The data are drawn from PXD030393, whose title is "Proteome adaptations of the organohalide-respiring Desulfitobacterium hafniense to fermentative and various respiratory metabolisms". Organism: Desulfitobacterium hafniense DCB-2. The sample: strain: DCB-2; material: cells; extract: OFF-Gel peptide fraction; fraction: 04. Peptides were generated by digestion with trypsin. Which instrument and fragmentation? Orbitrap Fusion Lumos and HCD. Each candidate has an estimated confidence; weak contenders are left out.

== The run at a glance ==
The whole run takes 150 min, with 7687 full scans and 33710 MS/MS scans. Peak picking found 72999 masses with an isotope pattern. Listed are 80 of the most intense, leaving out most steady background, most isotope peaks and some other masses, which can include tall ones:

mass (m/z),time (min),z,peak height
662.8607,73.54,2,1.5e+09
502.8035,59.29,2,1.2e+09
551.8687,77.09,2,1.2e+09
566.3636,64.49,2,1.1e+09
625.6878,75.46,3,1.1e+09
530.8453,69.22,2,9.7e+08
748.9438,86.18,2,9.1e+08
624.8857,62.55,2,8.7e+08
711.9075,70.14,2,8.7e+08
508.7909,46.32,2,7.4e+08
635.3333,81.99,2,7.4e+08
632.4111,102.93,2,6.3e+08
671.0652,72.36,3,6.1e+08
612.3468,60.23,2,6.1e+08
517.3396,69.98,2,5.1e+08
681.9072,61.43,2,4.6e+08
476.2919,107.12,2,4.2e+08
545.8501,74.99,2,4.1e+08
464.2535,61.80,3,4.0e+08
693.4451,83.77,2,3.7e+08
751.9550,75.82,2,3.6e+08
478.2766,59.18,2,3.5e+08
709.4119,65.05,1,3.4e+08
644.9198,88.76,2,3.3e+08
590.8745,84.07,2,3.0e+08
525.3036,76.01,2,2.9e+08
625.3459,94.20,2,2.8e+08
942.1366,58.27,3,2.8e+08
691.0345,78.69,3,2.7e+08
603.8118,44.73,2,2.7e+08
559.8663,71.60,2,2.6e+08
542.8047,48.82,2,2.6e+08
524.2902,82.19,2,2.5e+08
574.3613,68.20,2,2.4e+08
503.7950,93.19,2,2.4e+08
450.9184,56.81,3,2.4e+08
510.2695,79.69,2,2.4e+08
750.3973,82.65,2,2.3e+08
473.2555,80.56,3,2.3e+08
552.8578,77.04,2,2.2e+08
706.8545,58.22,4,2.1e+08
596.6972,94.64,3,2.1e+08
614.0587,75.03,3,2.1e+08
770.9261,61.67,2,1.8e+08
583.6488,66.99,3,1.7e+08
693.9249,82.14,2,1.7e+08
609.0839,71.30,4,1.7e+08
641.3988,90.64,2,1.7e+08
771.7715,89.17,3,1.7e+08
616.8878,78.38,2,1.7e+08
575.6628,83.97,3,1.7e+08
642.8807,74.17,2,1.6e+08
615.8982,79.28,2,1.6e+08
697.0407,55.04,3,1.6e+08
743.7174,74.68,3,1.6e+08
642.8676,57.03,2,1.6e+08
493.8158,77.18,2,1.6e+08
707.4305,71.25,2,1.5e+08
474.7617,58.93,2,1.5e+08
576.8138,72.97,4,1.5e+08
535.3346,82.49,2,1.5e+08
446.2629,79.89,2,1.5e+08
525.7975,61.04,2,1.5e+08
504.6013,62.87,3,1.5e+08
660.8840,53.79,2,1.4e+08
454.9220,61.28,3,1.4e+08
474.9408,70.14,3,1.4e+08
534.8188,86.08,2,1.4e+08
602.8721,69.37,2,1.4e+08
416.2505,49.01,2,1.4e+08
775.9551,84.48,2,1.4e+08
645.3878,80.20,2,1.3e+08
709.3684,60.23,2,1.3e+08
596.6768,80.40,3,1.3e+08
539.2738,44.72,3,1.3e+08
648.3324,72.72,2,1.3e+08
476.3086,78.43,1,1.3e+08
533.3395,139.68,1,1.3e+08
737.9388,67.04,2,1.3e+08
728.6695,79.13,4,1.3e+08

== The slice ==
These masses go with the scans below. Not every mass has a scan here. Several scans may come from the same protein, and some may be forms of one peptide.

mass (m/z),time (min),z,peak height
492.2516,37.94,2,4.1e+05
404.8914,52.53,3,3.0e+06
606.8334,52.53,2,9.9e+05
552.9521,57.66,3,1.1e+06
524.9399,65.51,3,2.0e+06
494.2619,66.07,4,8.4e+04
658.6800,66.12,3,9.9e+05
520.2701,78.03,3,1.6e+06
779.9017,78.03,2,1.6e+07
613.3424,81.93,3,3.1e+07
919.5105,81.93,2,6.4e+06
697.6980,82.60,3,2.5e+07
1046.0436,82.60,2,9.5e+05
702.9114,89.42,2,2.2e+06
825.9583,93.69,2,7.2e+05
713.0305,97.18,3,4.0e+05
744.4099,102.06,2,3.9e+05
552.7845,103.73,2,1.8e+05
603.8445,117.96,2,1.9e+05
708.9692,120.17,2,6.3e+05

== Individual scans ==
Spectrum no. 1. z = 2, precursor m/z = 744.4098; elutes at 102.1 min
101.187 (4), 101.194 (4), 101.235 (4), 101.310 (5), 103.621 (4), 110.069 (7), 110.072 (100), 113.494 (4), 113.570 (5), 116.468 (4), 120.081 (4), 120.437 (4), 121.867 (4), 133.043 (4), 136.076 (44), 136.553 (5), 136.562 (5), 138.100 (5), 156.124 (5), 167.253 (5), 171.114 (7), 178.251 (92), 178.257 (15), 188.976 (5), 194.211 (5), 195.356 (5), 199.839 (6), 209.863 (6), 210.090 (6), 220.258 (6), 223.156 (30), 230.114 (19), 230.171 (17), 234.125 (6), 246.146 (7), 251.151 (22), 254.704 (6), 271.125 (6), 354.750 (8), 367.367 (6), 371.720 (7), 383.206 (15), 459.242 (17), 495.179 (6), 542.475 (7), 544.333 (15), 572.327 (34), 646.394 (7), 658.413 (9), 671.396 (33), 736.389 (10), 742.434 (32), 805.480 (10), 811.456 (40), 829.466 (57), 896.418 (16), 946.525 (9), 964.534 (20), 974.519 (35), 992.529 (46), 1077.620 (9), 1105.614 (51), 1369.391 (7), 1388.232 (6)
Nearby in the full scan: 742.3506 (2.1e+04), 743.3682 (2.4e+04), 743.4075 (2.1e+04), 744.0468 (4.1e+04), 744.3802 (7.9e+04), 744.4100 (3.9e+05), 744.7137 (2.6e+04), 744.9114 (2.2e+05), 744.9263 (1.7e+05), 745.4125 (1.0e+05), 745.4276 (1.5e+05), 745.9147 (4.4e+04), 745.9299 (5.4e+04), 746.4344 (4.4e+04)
Assignment: (tmt)-DNIVASYLHIN (near certain, 99%)
Source protein: Cobyrinate a,c-diamide synthase (cbiA, B8G244)
Fragment annotation: 246.15 -> y2, 383.21 -> y3, 459.24 -> b2, 572.33 -> b3, 671.40 -> b4, 742.43 -> b5, 829.47 -> b6, 992.53 -> b7, 1105.61 -> b8, 811.46 -> b6-H2O, 974.52 -> b7-H2O, 544.33 -> a3, 964.53 -> a7, 1077.62 -> a8, 171.11 -> int VA, 223.16 -> int LH-CO, 251.15 -> int LH, 110.07 -> imm H, 136.08 -> imm Y, 230.17 -> tag ion

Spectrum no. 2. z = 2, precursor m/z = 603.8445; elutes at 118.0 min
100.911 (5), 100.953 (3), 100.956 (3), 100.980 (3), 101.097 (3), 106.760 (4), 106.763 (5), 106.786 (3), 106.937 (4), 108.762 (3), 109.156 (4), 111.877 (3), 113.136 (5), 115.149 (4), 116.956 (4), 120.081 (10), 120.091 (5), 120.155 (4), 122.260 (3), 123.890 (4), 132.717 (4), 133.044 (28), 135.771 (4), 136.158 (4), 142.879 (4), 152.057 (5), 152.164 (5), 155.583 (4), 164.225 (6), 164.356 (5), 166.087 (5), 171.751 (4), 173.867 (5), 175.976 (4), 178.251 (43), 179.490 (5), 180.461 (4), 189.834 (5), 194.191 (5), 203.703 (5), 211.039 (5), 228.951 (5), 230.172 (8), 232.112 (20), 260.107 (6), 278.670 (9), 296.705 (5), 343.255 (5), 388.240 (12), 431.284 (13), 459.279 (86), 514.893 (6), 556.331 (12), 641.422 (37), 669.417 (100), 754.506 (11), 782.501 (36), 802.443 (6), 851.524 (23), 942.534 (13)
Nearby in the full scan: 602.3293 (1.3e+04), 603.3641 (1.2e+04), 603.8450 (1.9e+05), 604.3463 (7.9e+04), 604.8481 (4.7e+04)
Assignment: (tmt)-TGAPLIC(cam)VF (near certain, 99%)
Source protein: UPF0173 metal-dependent hydrolase DSY1309 (DSY1309, Q24XZ4)
Fragment annotation: 166.09 -> y1, 388.24 -> b2, 459.28 -> b3, 556.33 -> b4, 669.42 -> b5, 782.50 -> b6, 942.53 -> b7, 431.28 -> a3, 641.42 -> a5, 754.51 -> a6, 232.11 -> int C(cam)V-CO, 260.11 -> int C(cam)V, 120.08 -> imm F, 133.04 -> imm C(cam), 230.17 -> tag ion

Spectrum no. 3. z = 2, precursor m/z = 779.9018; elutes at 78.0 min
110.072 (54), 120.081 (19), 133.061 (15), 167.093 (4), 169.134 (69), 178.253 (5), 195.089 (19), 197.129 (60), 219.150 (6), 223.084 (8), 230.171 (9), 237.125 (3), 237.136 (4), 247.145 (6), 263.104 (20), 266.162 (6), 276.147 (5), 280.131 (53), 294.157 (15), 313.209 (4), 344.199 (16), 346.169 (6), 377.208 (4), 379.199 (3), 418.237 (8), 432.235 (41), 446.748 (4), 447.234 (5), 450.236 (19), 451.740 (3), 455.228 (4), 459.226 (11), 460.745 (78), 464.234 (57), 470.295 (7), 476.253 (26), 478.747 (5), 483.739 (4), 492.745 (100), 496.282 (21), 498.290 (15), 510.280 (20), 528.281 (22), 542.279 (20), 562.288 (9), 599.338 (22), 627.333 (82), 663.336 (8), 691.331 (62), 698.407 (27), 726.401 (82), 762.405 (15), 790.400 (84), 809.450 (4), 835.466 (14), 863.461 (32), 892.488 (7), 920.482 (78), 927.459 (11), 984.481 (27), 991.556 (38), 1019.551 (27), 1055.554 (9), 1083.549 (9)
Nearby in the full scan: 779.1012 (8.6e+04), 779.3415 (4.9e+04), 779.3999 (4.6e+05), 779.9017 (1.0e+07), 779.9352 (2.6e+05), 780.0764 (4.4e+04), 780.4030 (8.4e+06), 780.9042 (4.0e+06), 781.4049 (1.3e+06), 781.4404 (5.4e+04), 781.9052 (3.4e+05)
Assignment: (tmt)-M(ox)GQEVHGVPVFN (near certain, 99%)
Source protein: CoA-binding domain protein (Dhaf_3087, B8G049)
Fragment annotation: 133.06 -> y1, 280.13 -> y2, 379.20 -> y3, 476.25 -> y4, 377.21 -> b1, 562.29 -> b3, 691.33 -> b4, 790.40 -> b5, 927.46 -> b6, 464.23 -> b6^2, 984.48 -> b7, 492.75 -> b7^2, 1083.55 -> b8, 542.28 -> b8^2, 263.10 -> y2-NH3, 459.23 -> y4-NH3, 498.29 -> b3-CH4SO, 627.33 -> b4-CH4SO, 726.40 -> b5-CH4SO, 863.46 -> b6-CH4SO, 455.23 -> b6-H2O^2, 920.48 -> b7-CH4SO, 483.74 -> b7-H2O^2, 1019.55 -> b8-CH4SO, 663.34 -> a4, 762.41 -> a5, 1055.55 -> a8, 294.16 -> int VHG, 344.20 -> int PVF, 110.07 -> imm H, 120.08 -> imm F, 230.17 -> tag ion

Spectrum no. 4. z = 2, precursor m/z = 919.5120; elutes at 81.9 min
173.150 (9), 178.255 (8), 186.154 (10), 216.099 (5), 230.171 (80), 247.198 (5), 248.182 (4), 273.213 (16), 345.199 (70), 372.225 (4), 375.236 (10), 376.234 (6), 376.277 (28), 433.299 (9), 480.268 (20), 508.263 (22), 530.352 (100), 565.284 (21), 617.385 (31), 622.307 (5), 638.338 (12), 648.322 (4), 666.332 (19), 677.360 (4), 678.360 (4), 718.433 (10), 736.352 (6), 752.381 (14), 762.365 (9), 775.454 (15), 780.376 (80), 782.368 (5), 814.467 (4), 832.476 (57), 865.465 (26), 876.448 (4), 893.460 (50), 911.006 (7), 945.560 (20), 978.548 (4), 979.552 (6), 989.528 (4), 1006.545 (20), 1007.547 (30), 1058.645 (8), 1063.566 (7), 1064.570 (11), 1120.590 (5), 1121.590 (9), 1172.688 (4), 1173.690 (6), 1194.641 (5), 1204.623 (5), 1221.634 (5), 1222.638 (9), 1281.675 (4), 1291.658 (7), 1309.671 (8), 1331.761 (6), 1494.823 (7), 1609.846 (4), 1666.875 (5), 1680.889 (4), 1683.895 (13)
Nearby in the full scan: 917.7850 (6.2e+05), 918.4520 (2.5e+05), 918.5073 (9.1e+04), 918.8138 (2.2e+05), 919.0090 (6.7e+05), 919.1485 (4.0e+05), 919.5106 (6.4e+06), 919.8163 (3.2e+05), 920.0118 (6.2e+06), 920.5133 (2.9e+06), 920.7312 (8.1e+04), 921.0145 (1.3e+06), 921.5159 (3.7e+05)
Assignment: (tmt)-DYGTNLIGGTSPGK(tmt) (near certain, 99%)
Source protein: CoA-binding domain protein (Dhaf_3087, B8G049)
Fragment annotation: 376.28 -> y1, 433.30 -> y2, 530.35 -> y3, 617.39 -> y4, 718.43 -> y5, 775.45 -> y6, 832.48 -> y7, 945.56 -> y8, 1058.65 -> y9, 1172.69 -> y10, 345.20 -> b1, 508.26 -> b2, 565.28 -> b3, 666.33 -> b4, 780.38 -> b5, 893.46 -> b6, 1006.55 -> b7, 1063.57 -> b8, 1120.59 -> b9, 1221.63 -> b10, 814.47 -> y7-H2O, 648.32 -> b4-H2O, 762.37 -> b5-H2O, 480.27 -> a2, 638.34 -> a4, 752.38 -> a5, 865.47 -> a6, 978.55 -> a7, 216.10 -> int TN, 230.17 -> tag ion

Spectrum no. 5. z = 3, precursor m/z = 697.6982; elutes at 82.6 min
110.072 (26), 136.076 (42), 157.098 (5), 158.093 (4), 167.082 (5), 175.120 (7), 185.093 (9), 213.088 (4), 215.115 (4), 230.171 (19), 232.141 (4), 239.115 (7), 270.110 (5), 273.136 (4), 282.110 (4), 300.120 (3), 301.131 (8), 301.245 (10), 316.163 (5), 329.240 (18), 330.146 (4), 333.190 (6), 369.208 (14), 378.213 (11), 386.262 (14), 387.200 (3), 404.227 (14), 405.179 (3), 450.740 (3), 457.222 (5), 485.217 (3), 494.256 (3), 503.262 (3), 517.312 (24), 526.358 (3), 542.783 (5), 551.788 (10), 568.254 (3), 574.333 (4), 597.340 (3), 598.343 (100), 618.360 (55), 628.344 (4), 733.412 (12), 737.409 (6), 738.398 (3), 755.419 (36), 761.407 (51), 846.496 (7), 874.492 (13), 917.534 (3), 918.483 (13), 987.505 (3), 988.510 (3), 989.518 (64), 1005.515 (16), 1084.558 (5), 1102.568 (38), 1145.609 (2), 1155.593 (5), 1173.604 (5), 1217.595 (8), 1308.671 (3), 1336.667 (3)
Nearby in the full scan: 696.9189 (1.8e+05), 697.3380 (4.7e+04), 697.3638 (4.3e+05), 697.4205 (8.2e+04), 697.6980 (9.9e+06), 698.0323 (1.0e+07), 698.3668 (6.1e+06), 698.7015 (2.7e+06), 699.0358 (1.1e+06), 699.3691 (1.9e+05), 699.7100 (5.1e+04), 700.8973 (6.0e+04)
Assignment: (tmt)-VGPDYIDPSYHTLATGR (near certain, 99%)
Source protein: Cobyrinate a,c-diamide synthase (cbiA, B8G244)
Fragment annotation: 175.12 -> y1, 232.14 -> y2, 333.19 -> y3, 404.23 -> y4, 517.31 -> y5, 618.36 -> y6, 755.42 -> y7, 378.21 -> y7^2, 918.48 -> y8, 1005.52 -> y9, 503.26 -> y9^2, 1102.57 -> y10, 551.79 -> y10^2, 1217.60 -> y11, 329.24 -> b1, 386.26 -> b2, 598.34 -> b4, 761.41 -> b5, 874.49 -> b6, 989.52 -> b7, 1173.60 -> b9, 1336.67 -> b10, 158.09 -> y1-NH3, 215.12 -> y2-NH3, 316.16 -> y3-NH3, 387.20 -> y4-NH3, 737.41 -> y7-H2O, 738.40 -> y7-NH3, 369.21 -> y7-H2O^2, 450.74 -> y8-H2O^2, 987.51 -> y9-H2O, 494.26 -> y9-H2O^2, 1084.56 -> y10-H2O, 542.78 -> y10-H2O^2, 1155.59 -> b9-H2O, 301.25 -> a1, 733.41 -> a5, 846.50 -> a6, 1145.61 -> a9, 1308.67 -> a10, 157.10 -> int PS-CO, 167.08 -> int PS-H2O, 185.09 -> int PS, 213.09 -> int PD, 239.12 -> int HT, 270.11 -> int GPD, 273.14 -> int YH-CO, 282.11 -> int DPS-H2O, 300.12 -> int DPS, 301.13 -> int YH, 485.22 -> int PSYH, 110.07 -> imm H, 136.08 -> imm Y, 230.17 -> tag ion, 988.51 -> y9-H2O+i

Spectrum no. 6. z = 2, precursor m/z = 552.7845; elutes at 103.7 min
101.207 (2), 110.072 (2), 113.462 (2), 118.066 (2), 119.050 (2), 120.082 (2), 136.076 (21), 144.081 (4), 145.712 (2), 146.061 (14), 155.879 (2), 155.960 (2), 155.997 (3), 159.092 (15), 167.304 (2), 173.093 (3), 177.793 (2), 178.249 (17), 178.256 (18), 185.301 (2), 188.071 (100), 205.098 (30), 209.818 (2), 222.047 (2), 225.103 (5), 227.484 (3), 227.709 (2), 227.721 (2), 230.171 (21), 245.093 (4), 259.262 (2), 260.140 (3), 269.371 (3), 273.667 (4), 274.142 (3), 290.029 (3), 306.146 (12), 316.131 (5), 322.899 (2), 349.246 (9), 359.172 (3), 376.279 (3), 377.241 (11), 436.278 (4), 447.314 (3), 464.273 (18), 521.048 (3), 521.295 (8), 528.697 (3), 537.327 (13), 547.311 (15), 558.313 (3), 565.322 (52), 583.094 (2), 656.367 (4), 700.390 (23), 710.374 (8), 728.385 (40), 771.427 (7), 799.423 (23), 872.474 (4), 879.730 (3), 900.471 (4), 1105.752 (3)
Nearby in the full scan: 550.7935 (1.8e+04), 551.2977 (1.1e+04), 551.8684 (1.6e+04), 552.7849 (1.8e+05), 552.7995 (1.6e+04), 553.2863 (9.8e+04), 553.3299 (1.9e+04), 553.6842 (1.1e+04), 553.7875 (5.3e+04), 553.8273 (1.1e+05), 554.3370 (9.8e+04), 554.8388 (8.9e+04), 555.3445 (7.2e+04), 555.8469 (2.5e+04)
Assignment: (tmt)-FSTYATW (near certain, 99%)
Source protein: RNA polymerase sigma factor SigA (sigA, B8FTY1)
Fragment annotation: 205.10 -> y1, 306.15 -> y2, 377.24 -> b1, 464.27 -> b2, 565.32 -> b3, 728.39 -> b4, 799.42 -> b5, 900.47 -> b6, 359.17 -> y3-H2O, 547.31 -> b3-H2O, 710.37 -> b4-H2O, 349.25 -> a1, 436.28 -> a2, 537.33 -> a3, 700.39 -> a4, 771.43 -> a5, 872.47 -> a6, 173.09 -> int AT, 120.08 -> imm F, 136.08 -> imm Y, 159.09 -> imm W, 230.17 -> tag ion

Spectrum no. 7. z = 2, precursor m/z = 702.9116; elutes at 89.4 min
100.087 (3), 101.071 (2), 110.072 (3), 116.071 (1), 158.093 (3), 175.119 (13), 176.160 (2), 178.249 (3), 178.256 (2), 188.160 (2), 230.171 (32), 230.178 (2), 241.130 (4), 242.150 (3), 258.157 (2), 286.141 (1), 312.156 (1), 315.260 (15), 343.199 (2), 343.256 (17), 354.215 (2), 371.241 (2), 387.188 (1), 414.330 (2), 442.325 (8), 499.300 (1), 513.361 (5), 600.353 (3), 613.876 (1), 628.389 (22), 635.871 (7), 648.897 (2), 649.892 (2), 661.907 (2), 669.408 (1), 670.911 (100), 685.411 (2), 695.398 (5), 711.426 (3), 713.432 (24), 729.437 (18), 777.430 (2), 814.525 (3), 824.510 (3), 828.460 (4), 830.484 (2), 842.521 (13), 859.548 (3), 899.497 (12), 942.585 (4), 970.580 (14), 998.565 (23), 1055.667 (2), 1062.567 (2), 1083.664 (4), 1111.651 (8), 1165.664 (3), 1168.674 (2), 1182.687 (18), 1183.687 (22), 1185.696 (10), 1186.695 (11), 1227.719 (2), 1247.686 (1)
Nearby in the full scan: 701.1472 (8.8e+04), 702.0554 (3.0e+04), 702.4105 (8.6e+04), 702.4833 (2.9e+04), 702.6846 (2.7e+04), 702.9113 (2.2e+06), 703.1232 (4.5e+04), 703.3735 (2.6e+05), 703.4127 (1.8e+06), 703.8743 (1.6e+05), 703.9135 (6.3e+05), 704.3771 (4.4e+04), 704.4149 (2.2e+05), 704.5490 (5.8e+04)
Assignment: (tmt)-IVADTLQLM(ox)R (near certain, 99%)
Source protein: Methionine aminopeptidase (map, B8G1Y8)
Fragment annotation: 175.12 -> y1, 777.43 -> y6, 1062.57 -> y9, 343.26 -> b1, 442.33 -> b2, 513.36 -> b3, 628.39 -> b4, 729.44 -> b5, 842.52 -> b6, 970.58 -> b7, 1083.66 -> b8, 158.09 -> y1-NH3, 258.16 -> y2-CH4SO, 371.24 -> y3-CH4SO, 499.30 -> y4-CH4SO, 713.43 -> y6-CH4SO, 828.46 -> y7-CH4SO, 899.50 -> y8-CH4SO, 998.57 -> y9-CH4SO, 711.43 -> b5-H2O, 824.51 -> b6-H2O, 315.26 -> a1, 414.33 -> a2, 814.53 -> a6, 942.59 -> a7, 1055.67 -> a8, 670.91 -> precursor-CH4SO^2, 286.14 -> int VAD, 343.20 -> int TLQ, 387.19 -> int VADT, 101.07 -> imm Q, 230.17 -> tag ion

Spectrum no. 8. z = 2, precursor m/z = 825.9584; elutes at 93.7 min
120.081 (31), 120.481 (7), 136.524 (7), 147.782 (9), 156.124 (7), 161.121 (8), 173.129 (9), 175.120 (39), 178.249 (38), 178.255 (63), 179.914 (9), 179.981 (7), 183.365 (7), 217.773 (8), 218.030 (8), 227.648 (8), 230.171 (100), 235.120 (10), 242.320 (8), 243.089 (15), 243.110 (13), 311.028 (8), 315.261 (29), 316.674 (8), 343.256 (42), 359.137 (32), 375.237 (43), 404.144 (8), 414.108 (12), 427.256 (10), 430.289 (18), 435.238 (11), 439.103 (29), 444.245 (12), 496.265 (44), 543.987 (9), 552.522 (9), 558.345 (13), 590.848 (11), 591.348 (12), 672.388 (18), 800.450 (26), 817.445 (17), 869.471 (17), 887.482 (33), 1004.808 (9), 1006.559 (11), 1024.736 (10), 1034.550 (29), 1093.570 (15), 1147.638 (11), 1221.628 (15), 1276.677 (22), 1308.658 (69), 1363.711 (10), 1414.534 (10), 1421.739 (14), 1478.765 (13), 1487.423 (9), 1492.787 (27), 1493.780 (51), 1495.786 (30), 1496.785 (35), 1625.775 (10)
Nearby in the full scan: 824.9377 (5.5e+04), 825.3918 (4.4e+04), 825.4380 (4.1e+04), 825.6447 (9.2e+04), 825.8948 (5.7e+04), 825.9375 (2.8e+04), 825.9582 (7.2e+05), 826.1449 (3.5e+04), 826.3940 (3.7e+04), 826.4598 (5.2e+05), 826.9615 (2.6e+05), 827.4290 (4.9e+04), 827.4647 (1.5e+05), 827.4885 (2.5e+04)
Assignment: (tmt)-LSQNQSFLESLR (near certain, 99%)
Source protein: Cobyrinate a,c-diamide synthase (cbiA, B8G244)
Fragment annotation: 175.12 -> y1, 375.24 -> y3, 1093.57 -> y9, 1221.63 -> y10, 1308.66 -> y11, 343.26 -> b1, 430.29 -> b2, 558.35 -> b3, 672.39 -> b4, 800.45 -> b5, 887.48 -> b6, 1034.55 -> b7, 1147.64 -> b8, 1276.68 -> b9, 1363.71 -> b10, 869.47 -> b6-H2O, 315.26 -> a1, 1006.56 -> a7, 817.45 -> precursor-NH3^2, 120.08 -> imm F, 230.17 -> tag ion

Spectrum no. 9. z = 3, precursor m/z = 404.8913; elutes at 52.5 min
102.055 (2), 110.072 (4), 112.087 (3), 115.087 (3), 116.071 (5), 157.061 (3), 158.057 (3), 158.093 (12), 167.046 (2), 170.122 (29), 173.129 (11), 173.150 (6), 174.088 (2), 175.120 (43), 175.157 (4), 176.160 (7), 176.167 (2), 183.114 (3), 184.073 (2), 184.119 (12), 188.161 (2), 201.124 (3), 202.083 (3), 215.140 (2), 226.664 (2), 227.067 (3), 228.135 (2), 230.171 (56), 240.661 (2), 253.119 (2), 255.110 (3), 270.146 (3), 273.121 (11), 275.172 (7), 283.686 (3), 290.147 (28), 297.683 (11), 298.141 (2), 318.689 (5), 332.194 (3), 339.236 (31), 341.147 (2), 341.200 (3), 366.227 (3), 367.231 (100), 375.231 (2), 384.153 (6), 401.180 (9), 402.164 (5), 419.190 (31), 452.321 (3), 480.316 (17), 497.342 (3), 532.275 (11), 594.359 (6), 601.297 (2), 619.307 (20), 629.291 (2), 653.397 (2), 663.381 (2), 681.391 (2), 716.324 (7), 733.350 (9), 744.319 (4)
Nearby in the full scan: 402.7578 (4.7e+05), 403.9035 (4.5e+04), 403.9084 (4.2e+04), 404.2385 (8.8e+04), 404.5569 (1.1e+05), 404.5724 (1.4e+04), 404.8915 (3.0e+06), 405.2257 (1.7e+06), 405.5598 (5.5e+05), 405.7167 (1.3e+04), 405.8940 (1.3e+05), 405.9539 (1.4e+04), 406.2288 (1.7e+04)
Assignment: (tmt)-HLNSLEDR (near certain, 99%)
Source protein: YicC family protein (Dhaf_3896, B8FSC4)
Fragment annotation: 175.12 -> y1, 290.15 -> y2, 419.19 -> y3, 532.28 -> y4, 619.31 -> y5, 733.35 -> y6, 367.23 -> b1, 184.12 -> b1^2, 480.32 -> b2, 240.66 -> b2^2, 594.36 -> b3, 297.68 -> b3^2, 681.39 -> b4, 341.20 -> b4^2, 158.09 -> y1-NH3, 273.12 -> y2-NH3, 401.18 -> y3-H2O, 402.16 -> y3-NH3, 601.30 -> y5-H2O, 716.32 -> y6-NH3, 663.38 -> b4-H2O, 332.19 -> b4-H2O^2, 339.24 -> a1, 452.32 -> a2, 653.40 -> a4, 173.13 -> int SL-CO, 174.09 -> int NS-CO, 183.11 -> int SL-H2O, 184.07 -> int NS-H2O, 201.12 -> int SL, 202.08 -> int NS, 228.14 -> int LN, 102.06 -> imm E, 110.07 -> imm H, 112.09 -> imm R-NH3, 230.17 -> tag ion

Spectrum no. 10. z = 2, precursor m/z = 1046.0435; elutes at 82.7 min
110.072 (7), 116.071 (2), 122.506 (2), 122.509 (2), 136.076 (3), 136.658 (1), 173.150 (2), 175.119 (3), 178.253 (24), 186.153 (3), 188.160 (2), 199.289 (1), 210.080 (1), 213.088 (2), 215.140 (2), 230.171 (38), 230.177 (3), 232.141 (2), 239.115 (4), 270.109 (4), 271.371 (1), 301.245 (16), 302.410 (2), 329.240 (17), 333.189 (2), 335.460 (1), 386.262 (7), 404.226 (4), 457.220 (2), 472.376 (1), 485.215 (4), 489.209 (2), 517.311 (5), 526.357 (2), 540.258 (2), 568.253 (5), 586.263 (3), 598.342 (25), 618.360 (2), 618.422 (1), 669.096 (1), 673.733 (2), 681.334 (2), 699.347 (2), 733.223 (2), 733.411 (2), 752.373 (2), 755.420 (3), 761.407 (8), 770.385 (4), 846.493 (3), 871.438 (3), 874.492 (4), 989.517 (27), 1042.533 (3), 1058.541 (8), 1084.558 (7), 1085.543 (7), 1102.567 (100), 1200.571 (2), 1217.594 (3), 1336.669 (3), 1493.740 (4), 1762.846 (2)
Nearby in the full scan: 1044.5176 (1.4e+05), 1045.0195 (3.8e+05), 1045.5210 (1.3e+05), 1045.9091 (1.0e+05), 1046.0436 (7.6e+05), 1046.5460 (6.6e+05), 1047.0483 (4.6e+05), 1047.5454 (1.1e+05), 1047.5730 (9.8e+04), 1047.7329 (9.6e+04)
Same neutral mass as scan 5, at another charge and at about the same time. The peaks in common include that scan's y2, y3, y4, y5, y6, y7, y10 and y11.
Assignment: (tmt)-VGPDYIDPSYHTLATGR (near certain, 99%)
Source protein: Cobyrinate a,c-diamide synthase (cbiA, B8G244)
Fragment annotation: 175.12 -> y1, 232.14 -> y2, 333.19 -> y3, 404.23 -> y4, 517.31 -> y5, 618.36 -> y6, 755.42 -> y7, 1102.57 -> y10, 1217.59 -> y11, 1493.74 -> y13, 1762.85 -> y16, 329.24 -> b1, 386.26 -> b2, 598.34 -> b4, 761.41 -> b5, 874.49 -> b6, 989.52 -> b7, 1336.67 -> b10, 1084.56 -> y10-H2O, 1085.54 -> y10-NH3, 1200.57 -> y11-NH3, 301.25 -> a1, 733.41 -> a5, 846.49 -> a6, 213.09 -> int PD, 215.14 -> int TL, 239.12 -> int HT, 270.11 -> int GPD, 485.22 -> int PSYH, 489.21 -> int SYHT, 586.26 -> int PSYHT, 699.35 -> int PSYHTL, 110.07 -> imm H, 136.08 -> imm Y, 230.17 -> tag ion

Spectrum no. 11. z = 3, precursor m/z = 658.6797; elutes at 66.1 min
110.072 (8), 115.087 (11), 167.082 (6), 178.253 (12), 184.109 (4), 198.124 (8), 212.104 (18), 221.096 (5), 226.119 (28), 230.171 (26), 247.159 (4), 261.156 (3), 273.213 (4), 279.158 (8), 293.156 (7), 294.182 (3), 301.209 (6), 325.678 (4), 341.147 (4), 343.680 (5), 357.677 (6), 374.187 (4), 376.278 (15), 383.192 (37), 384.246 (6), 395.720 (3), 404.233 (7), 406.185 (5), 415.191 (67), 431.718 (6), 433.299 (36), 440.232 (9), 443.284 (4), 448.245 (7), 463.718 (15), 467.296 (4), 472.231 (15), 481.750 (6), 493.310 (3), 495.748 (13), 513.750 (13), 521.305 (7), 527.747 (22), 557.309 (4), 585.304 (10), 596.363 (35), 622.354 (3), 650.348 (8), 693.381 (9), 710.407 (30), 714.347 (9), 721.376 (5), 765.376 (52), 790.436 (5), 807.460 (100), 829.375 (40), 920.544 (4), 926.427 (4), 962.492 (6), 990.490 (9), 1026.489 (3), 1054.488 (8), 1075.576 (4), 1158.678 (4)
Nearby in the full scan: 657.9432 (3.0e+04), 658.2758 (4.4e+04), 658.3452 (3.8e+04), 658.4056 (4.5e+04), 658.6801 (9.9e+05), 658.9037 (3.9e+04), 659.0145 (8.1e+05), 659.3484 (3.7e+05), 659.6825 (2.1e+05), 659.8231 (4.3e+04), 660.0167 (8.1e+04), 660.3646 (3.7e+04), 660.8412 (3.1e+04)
Assignment: (tmt)-AM(ox)HEDPQIPNYGK(tmt) (near certain, 99%)
Source protein: Methionine aminopeptidase (map, B8G1Y8)
Fragment annotation: 376.28 -> y1, 433.30 -> y2, 596.36 -> y3, 710.41 -> y4, 807.46 -> y5, 404.23 -> y5^2, 920.54 -> y6, 301.21 -> b1, 448.25 -> b2, 585.30 -> b3, 293.16 -> b3^2, 714.35 -> b4, 357.68 -> b4^2, 829.38 -> b5, 415.19 -> b5^2, 926.43 -> b6, 463.72 -> b6^2, 1054.49 -> b7, 527.75 -> b7^2, 693.38 -> y4-NH3, 790.44 -> y5-NH3, 395.72 -> y5-NH3^2, 384.25 -> b2-CH4SO, 521.31 -> b3-CH4SO, 650.35 -> b4-CH4SO, 765.38 -> b5-CH4SO, 406.19 -> b5-H2O^2, 990.49 -> b7-CH4SO, 273.21 -> a1, 557.31 -> a3, 1026.49 -> a7, 184.11 -> int PN-CO, 198.12 -> int PQ-CO, 212.10 -> int PN, 226.12 -> int PQ, 341.15 -> int DPQ, 110.07 -> imm H, 230.17 -> tag ion

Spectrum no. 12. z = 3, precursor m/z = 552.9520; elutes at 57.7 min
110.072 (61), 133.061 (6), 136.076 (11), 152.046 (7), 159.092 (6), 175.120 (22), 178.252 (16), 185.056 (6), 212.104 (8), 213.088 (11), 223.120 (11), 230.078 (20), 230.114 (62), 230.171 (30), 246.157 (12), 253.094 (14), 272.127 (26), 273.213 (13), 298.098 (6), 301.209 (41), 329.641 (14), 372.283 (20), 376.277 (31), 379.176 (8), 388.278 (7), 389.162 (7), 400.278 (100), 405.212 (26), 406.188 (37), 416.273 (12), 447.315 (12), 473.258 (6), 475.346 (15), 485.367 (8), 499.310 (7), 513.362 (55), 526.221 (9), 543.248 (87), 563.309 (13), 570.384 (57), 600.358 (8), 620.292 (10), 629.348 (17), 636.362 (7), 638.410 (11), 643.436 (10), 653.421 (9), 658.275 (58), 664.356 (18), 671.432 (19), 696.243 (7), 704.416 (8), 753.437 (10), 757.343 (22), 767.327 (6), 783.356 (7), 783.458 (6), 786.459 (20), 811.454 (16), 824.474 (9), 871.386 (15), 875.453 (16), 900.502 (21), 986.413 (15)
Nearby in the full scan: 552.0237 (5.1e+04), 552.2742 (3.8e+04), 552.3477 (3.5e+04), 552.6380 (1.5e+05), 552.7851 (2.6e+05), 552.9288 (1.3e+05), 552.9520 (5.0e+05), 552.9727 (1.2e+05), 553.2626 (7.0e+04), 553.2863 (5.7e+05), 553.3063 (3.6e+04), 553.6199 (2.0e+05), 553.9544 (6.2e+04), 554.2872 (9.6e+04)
Assignment: (tmt)-AVIGTN(deam)NVDHC(cam)AR (near certain, 98%)
Source protein: Formate dehydrogenase, alpha subunit (Dhaf_1398, B8FNS9)
Fragment annotation: 175.12 -> y1, 246.16 -> y2, 406.19 -> y3, 543.25 -> y4, 272.13 -> y4^2, 658.28 -> y5, 329.64 -> y5^2, 757.34 -> y6, 379.18 -> y6^2, 871.39 -> y7, 986.41 -> y8, 301.21 -> b1, 400.28 -> b2, 513.36 -> b3, 570.38 -> b4, 671.43 -> b5, 786.46 -> b6, 900.50 -> b7, 389.16 -> y3-NH3, 526.22 -> y4-NH3, 653.42 -> b5-H2O, 273.21 -> a1, 372.28 -> a2, 485.37 -> a3, 643.44 -> a5, 230.08 -> int N(deam)N, 253.09 -> int DH, 298.10 -> int HC(cam), 110.07 -> imm H, 230.17 -> tag ion

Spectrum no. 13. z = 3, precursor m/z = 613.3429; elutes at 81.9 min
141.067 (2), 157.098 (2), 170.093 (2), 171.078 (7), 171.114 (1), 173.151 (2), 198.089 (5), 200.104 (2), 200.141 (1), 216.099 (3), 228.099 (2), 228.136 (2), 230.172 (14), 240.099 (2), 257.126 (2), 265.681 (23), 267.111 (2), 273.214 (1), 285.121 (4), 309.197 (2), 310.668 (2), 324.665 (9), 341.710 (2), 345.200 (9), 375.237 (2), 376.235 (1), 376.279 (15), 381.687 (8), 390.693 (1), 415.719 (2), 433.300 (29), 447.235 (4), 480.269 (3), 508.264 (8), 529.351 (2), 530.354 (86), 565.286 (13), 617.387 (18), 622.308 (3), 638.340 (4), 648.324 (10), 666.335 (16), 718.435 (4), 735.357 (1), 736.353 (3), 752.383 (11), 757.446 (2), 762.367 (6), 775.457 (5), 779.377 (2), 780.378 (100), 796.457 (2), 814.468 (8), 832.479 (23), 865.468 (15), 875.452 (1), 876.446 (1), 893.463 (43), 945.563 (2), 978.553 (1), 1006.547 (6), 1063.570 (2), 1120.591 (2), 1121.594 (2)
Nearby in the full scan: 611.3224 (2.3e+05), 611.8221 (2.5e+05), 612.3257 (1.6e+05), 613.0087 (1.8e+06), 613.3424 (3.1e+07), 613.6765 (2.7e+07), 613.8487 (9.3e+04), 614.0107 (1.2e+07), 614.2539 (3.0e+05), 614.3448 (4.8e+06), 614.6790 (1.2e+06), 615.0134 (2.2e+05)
The same neutral mass as scan 4, at another charge and at about the same time. Recurring here: that scan's y1, y2, y3, y4, y5, y6, y7 and y8.
Assignment: (tmt)-DYGTNLIGGTSPGK(tmt) (near certain, 99%)
Source protein: CoA-binding domain protein (Dhaf_3087, B8G049)
Fragment annotation: 376.28 -> y1, 433.30 -> y2, 530.35 -> y3, 265.68 -> y3^2, 617.39 -> y4, 309.20 -> y4^2, 718.44 -> y5, 775.46 -> y6, 832.48 -> y7, 945.56 -> y8, 345.20 -> b1, 508.26 -> b2, 565.29 -> b3, 666.34 -> b4, 780.38 -> b5, 893.46 -> b6, 1006.55 -> b7, 1063.57 -> b8, 1120.59 -> b9, 757.45 -> y6-H2O, 814.47 -> y7-H2O, 648.32 -> b4-H2O, 762.37 -> b5-H2O, 875.45 -> b6-H2O, 480.27 -> a2, 638.34 -> a4, 752.38 -> a5, 865.47 -> a6, 978.55 -> a7, 171.11 -> int IG, 198.09 -> int TN-H2O, 200.14 -> int NL-CO, 216.10 -> int TN, 228.14 -> int NL, 230.17 -> tag ion, 1121.59 -> b9+i

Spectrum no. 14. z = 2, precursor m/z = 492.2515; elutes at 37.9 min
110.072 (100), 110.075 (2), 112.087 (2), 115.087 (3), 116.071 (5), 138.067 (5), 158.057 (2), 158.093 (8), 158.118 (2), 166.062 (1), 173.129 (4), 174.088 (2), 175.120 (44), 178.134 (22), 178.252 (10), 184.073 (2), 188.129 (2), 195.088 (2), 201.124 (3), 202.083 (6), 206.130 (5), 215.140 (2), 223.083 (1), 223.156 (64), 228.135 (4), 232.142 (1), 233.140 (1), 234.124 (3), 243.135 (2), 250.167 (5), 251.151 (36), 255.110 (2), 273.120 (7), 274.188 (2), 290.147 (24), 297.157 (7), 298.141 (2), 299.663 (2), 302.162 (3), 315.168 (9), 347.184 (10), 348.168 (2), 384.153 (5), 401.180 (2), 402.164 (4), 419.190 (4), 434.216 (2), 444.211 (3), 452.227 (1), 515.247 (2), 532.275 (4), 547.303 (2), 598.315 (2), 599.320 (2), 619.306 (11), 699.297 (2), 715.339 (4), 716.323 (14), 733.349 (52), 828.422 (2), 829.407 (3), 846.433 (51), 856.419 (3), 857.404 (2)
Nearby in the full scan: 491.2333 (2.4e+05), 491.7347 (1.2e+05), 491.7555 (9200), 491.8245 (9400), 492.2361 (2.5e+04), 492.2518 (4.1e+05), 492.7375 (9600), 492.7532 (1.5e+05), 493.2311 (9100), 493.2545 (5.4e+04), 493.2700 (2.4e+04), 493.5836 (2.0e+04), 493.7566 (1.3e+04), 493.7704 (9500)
Compared with scan 9, this peptide measures about 229.16 Da lighter. Shared peaks include scan 9's y1, y2, y3, y4, y5 and y6. Shifted by that mass: that scan's b2 to 251.15, b4 to 452.23.
Assignment: HLNSLEDR (near certain, 99%)
Source protein: YicC family protein (Dhaf_3896, B8FSC4)
Fragment annotation: 175.12 -> y1, 290.15 -> y2, 419.19 -> y3, 532.28 -> y4, 619.31 -> y5, 733.35 -> y6, 846.43 -> y7, 251.15 -> b2, 452.23 -> b4, 158.09 -> y1-NH3, 273.12 -> y2-NH3, 401.18 -> y3-H2O, 402.16 -> y3-NH3, 515.25 -> y4-NH3, 715.34 -> y6-H2O, 716.32 -> y6-NH3, 828.42 -> y7-H2O, 829.41 -> y7-NH3, 233.14 -> b2-H2O, 347.18 -> b3-H2O, 348.17 -> b3-NH3, 434.22 -> b4-H2O, 547.30 -> b5-H2O, 223.16 -> a2, 173.13 -> int SL-CO, 174.09 -> int NS-CO, 184.07 -> int NS-H2O, 201.12 -> int SL, 202.08 -> int NS, 215.14 -> int LE-CO, 228.14 -> int LN, 243.14 -> int LE, 297.16 -> int LNS-H2O, 315.17 -> int LNS, 444.21 -> int NSLE, 110.07 -> imm H, 112.09 -> imm R-NH3

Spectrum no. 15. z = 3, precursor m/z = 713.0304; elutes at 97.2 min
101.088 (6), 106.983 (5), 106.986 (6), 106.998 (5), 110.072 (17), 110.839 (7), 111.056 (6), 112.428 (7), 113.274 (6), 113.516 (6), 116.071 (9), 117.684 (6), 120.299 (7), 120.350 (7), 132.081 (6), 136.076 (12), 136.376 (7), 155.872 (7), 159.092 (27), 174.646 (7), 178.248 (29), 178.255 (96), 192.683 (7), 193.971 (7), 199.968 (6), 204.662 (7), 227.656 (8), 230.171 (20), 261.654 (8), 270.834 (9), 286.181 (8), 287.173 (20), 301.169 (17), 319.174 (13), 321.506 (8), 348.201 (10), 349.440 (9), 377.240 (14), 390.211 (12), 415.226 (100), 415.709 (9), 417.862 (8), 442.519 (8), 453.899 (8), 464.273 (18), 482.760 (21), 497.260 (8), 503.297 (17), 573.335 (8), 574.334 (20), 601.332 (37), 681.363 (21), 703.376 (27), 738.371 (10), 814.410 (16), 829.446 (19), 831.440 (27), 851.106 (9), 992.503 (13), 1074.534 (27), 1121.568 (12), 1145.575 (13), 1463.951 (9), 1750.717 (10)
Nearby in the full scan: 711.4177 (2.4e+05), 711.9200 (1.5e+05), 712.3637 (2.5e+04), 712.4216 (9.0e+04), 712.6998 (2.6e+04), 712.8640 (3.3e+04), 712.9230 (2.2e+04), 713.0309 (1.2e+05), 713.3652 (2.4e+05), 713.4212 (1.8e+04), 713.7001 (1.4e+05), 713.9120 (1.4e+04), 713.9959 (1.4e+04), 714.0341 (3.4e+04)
Assignment: (tmt)-FSHLDYAGWQEALASGR (near certain, 99%)
Source protein: 4-diphosphocytidyl-2-C-methyl-D-erythritol kinase (ispE, B8FY51)
Fragment annotation: 319.17 -> y3, 390.21 -> y4, 503.30 -> y5, 574.33 -> y6, 703.38 -> y7, 831.44 -> y8, 1074.53 -> y10, 1145.58 -> y11, 377.24 -> b1, 464.27 -> b2, 601.33 -> b3, 301.17 -> b3^2, 829.45 -> b5, 415.23 -> b5^2, 992.50 -> b6, 814.41 -> y8-NH3, 573.34 -> a3, 110.07 -> imm H, 136.08 -> imm Y, 159.09 -> imm W, 230.17 -> tag ion

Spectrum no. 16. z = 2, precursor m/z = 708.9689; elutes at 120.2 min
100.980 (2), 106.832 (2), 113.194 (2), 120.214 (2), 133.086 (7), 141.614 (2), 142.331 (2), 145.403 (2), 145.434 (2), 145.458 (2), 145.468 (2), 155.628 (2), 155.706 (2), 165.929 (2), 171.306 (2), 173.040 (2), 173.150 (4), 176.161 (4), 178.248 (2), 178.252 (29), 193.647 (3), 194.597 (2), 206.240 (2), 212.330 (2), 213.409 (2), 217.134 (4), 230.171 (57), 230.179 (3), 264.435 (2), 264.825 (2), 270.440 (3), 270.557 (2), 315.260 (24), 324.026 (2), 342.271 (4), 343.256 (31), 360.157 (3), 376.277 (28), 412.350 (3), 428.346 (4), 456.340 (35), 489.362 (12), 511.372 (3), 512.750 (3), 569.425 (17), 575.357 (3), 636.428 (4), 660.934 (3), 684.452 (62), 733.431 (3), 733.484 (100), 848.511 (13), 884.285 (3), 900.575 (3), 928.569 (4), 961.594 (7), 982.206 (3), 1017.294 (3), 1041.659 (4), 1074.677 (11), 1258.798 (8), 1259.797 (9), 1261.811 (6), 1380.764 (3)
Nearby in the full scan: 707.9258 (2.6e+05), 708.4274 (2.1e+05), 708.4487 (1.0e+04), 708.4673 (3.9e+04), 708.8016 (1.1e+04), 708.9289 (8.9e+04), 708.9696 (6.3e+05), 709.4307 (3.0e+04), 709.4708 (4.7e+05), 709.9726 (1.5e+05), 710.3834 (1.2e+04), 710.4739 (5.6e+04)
Assignment: (tmt)-ILIDPFLK(tmt) (near certain, 99%)
Source protein: UPF0173 metal-dependent hydrolase DSY1309 (DSY1309, Q24XZ4)
Fragment annotation: 376.28 -> y1, 489.36 -> y2, 636.43 -> y3, 733.48 -> y4, 848.51 -> y5, 961.59 -> y6, 1074.68 -> y7, 343.26 -> b1, 456.34 -> b2, 569.43 -> b3, 684.45 -> b4, 928.57 -> b6, 1041.66 -> b7, 315.26 -> a1, 428.35 -> a2, 900.58 -> a6, 360.16 -> int DPF, 230.17 -> tag ion

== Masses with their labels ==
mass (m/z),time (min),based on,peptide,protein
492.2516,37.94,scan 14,HLNSLEDR,YicC family protein (B8FSC4)
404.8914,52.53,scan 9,(tmt)-HLNSLEDR,YicC family protein (B8FSC4)
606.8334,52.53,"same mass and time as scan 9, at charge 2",(tmt)-HLNSLEDR,YicC family protein (B8FSC4)
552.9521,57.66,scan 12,(tmt)-AVIGTN(deam)NVDHC(cam)AR,"Formate dehydrogenase, alpha subunit (B8FNS9)"
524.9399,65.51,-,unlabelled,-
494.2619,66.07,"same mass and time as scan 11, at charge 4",(tmt)-AM(ox)HEDPQIPNYGK(tmt),map
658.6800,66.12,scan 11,(tmt)-AM(ox)HEDPQIPNYGK(tmt),map
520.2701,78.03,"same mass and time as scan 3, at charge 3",(tmt)-M(ox)GQEVHGVPVFN,CoA-binding domain protein (B8G049)
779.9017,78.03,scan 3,(tmt)-M(ox)GQEVHGVPVFN,CoA-binding domain protein (B8G049)
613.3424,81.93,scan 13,(tmt)-DYGTNLIGGTSPGK(tmt),CoA-binding domain protein (B8G049)
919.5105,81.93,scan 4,(tmt)-DYGTNLIGGTSPGK(tmt),CoA-binding domain protein (B8G049)
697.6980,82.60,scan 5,(tmt)-VGPDYIDPSYHTLATGR,cbiA
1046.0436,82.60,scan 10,(tmt)-VGPDYIDPSYHTLATGR,cbiA
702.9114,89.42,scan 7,(tmt)-IVADTLQLM(ox)R,map
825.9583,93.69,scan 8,(tmt)-LSQNQSFLESLR,cbiA
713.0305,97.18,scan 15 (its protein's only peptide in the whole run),(tmt)-FSHLDYAGWQEALASGR,ispE (rests on one peptide)
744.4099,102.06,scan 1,(tmt)-DNIVASYLHIN,cbiA
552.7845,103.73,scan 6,(tmt)-FSTYATW,sigA
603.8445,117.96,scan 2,(tmt)-TGAPLIC(cam)VF,DSY1309
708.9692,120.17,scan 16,(tmt)-ILIDPFLK(tmt),DSY1309

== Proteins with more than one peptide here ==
- Scans 1, 5, 8 and 10: 3 peptides of Cobyrinate a,c-diamide synthase (cbiA, B8G244). These scans cover residues 43-59, 338-349 and 459-469 of its 488 residues.
- Scans 2 and 16: 2 peptides of UPF0173 metal-dependent hydrolase DSY1309 (DSY1309, Q24XZ4). These scans cover residues 23-30 and 68-76 of its 236 residues.
- Scans 3, 4 and 13: 2 peptides of CoA-binding domain protein (Dhaf_3087, B8G049). These scans cover residues 30-55 of its 298 residues.
- Scans 7 and 11: 2 peptides of Methionine aminopeptidase (map, B8G1Y8). These scans cover residues 19-28 and 173-185 of its 248 residues.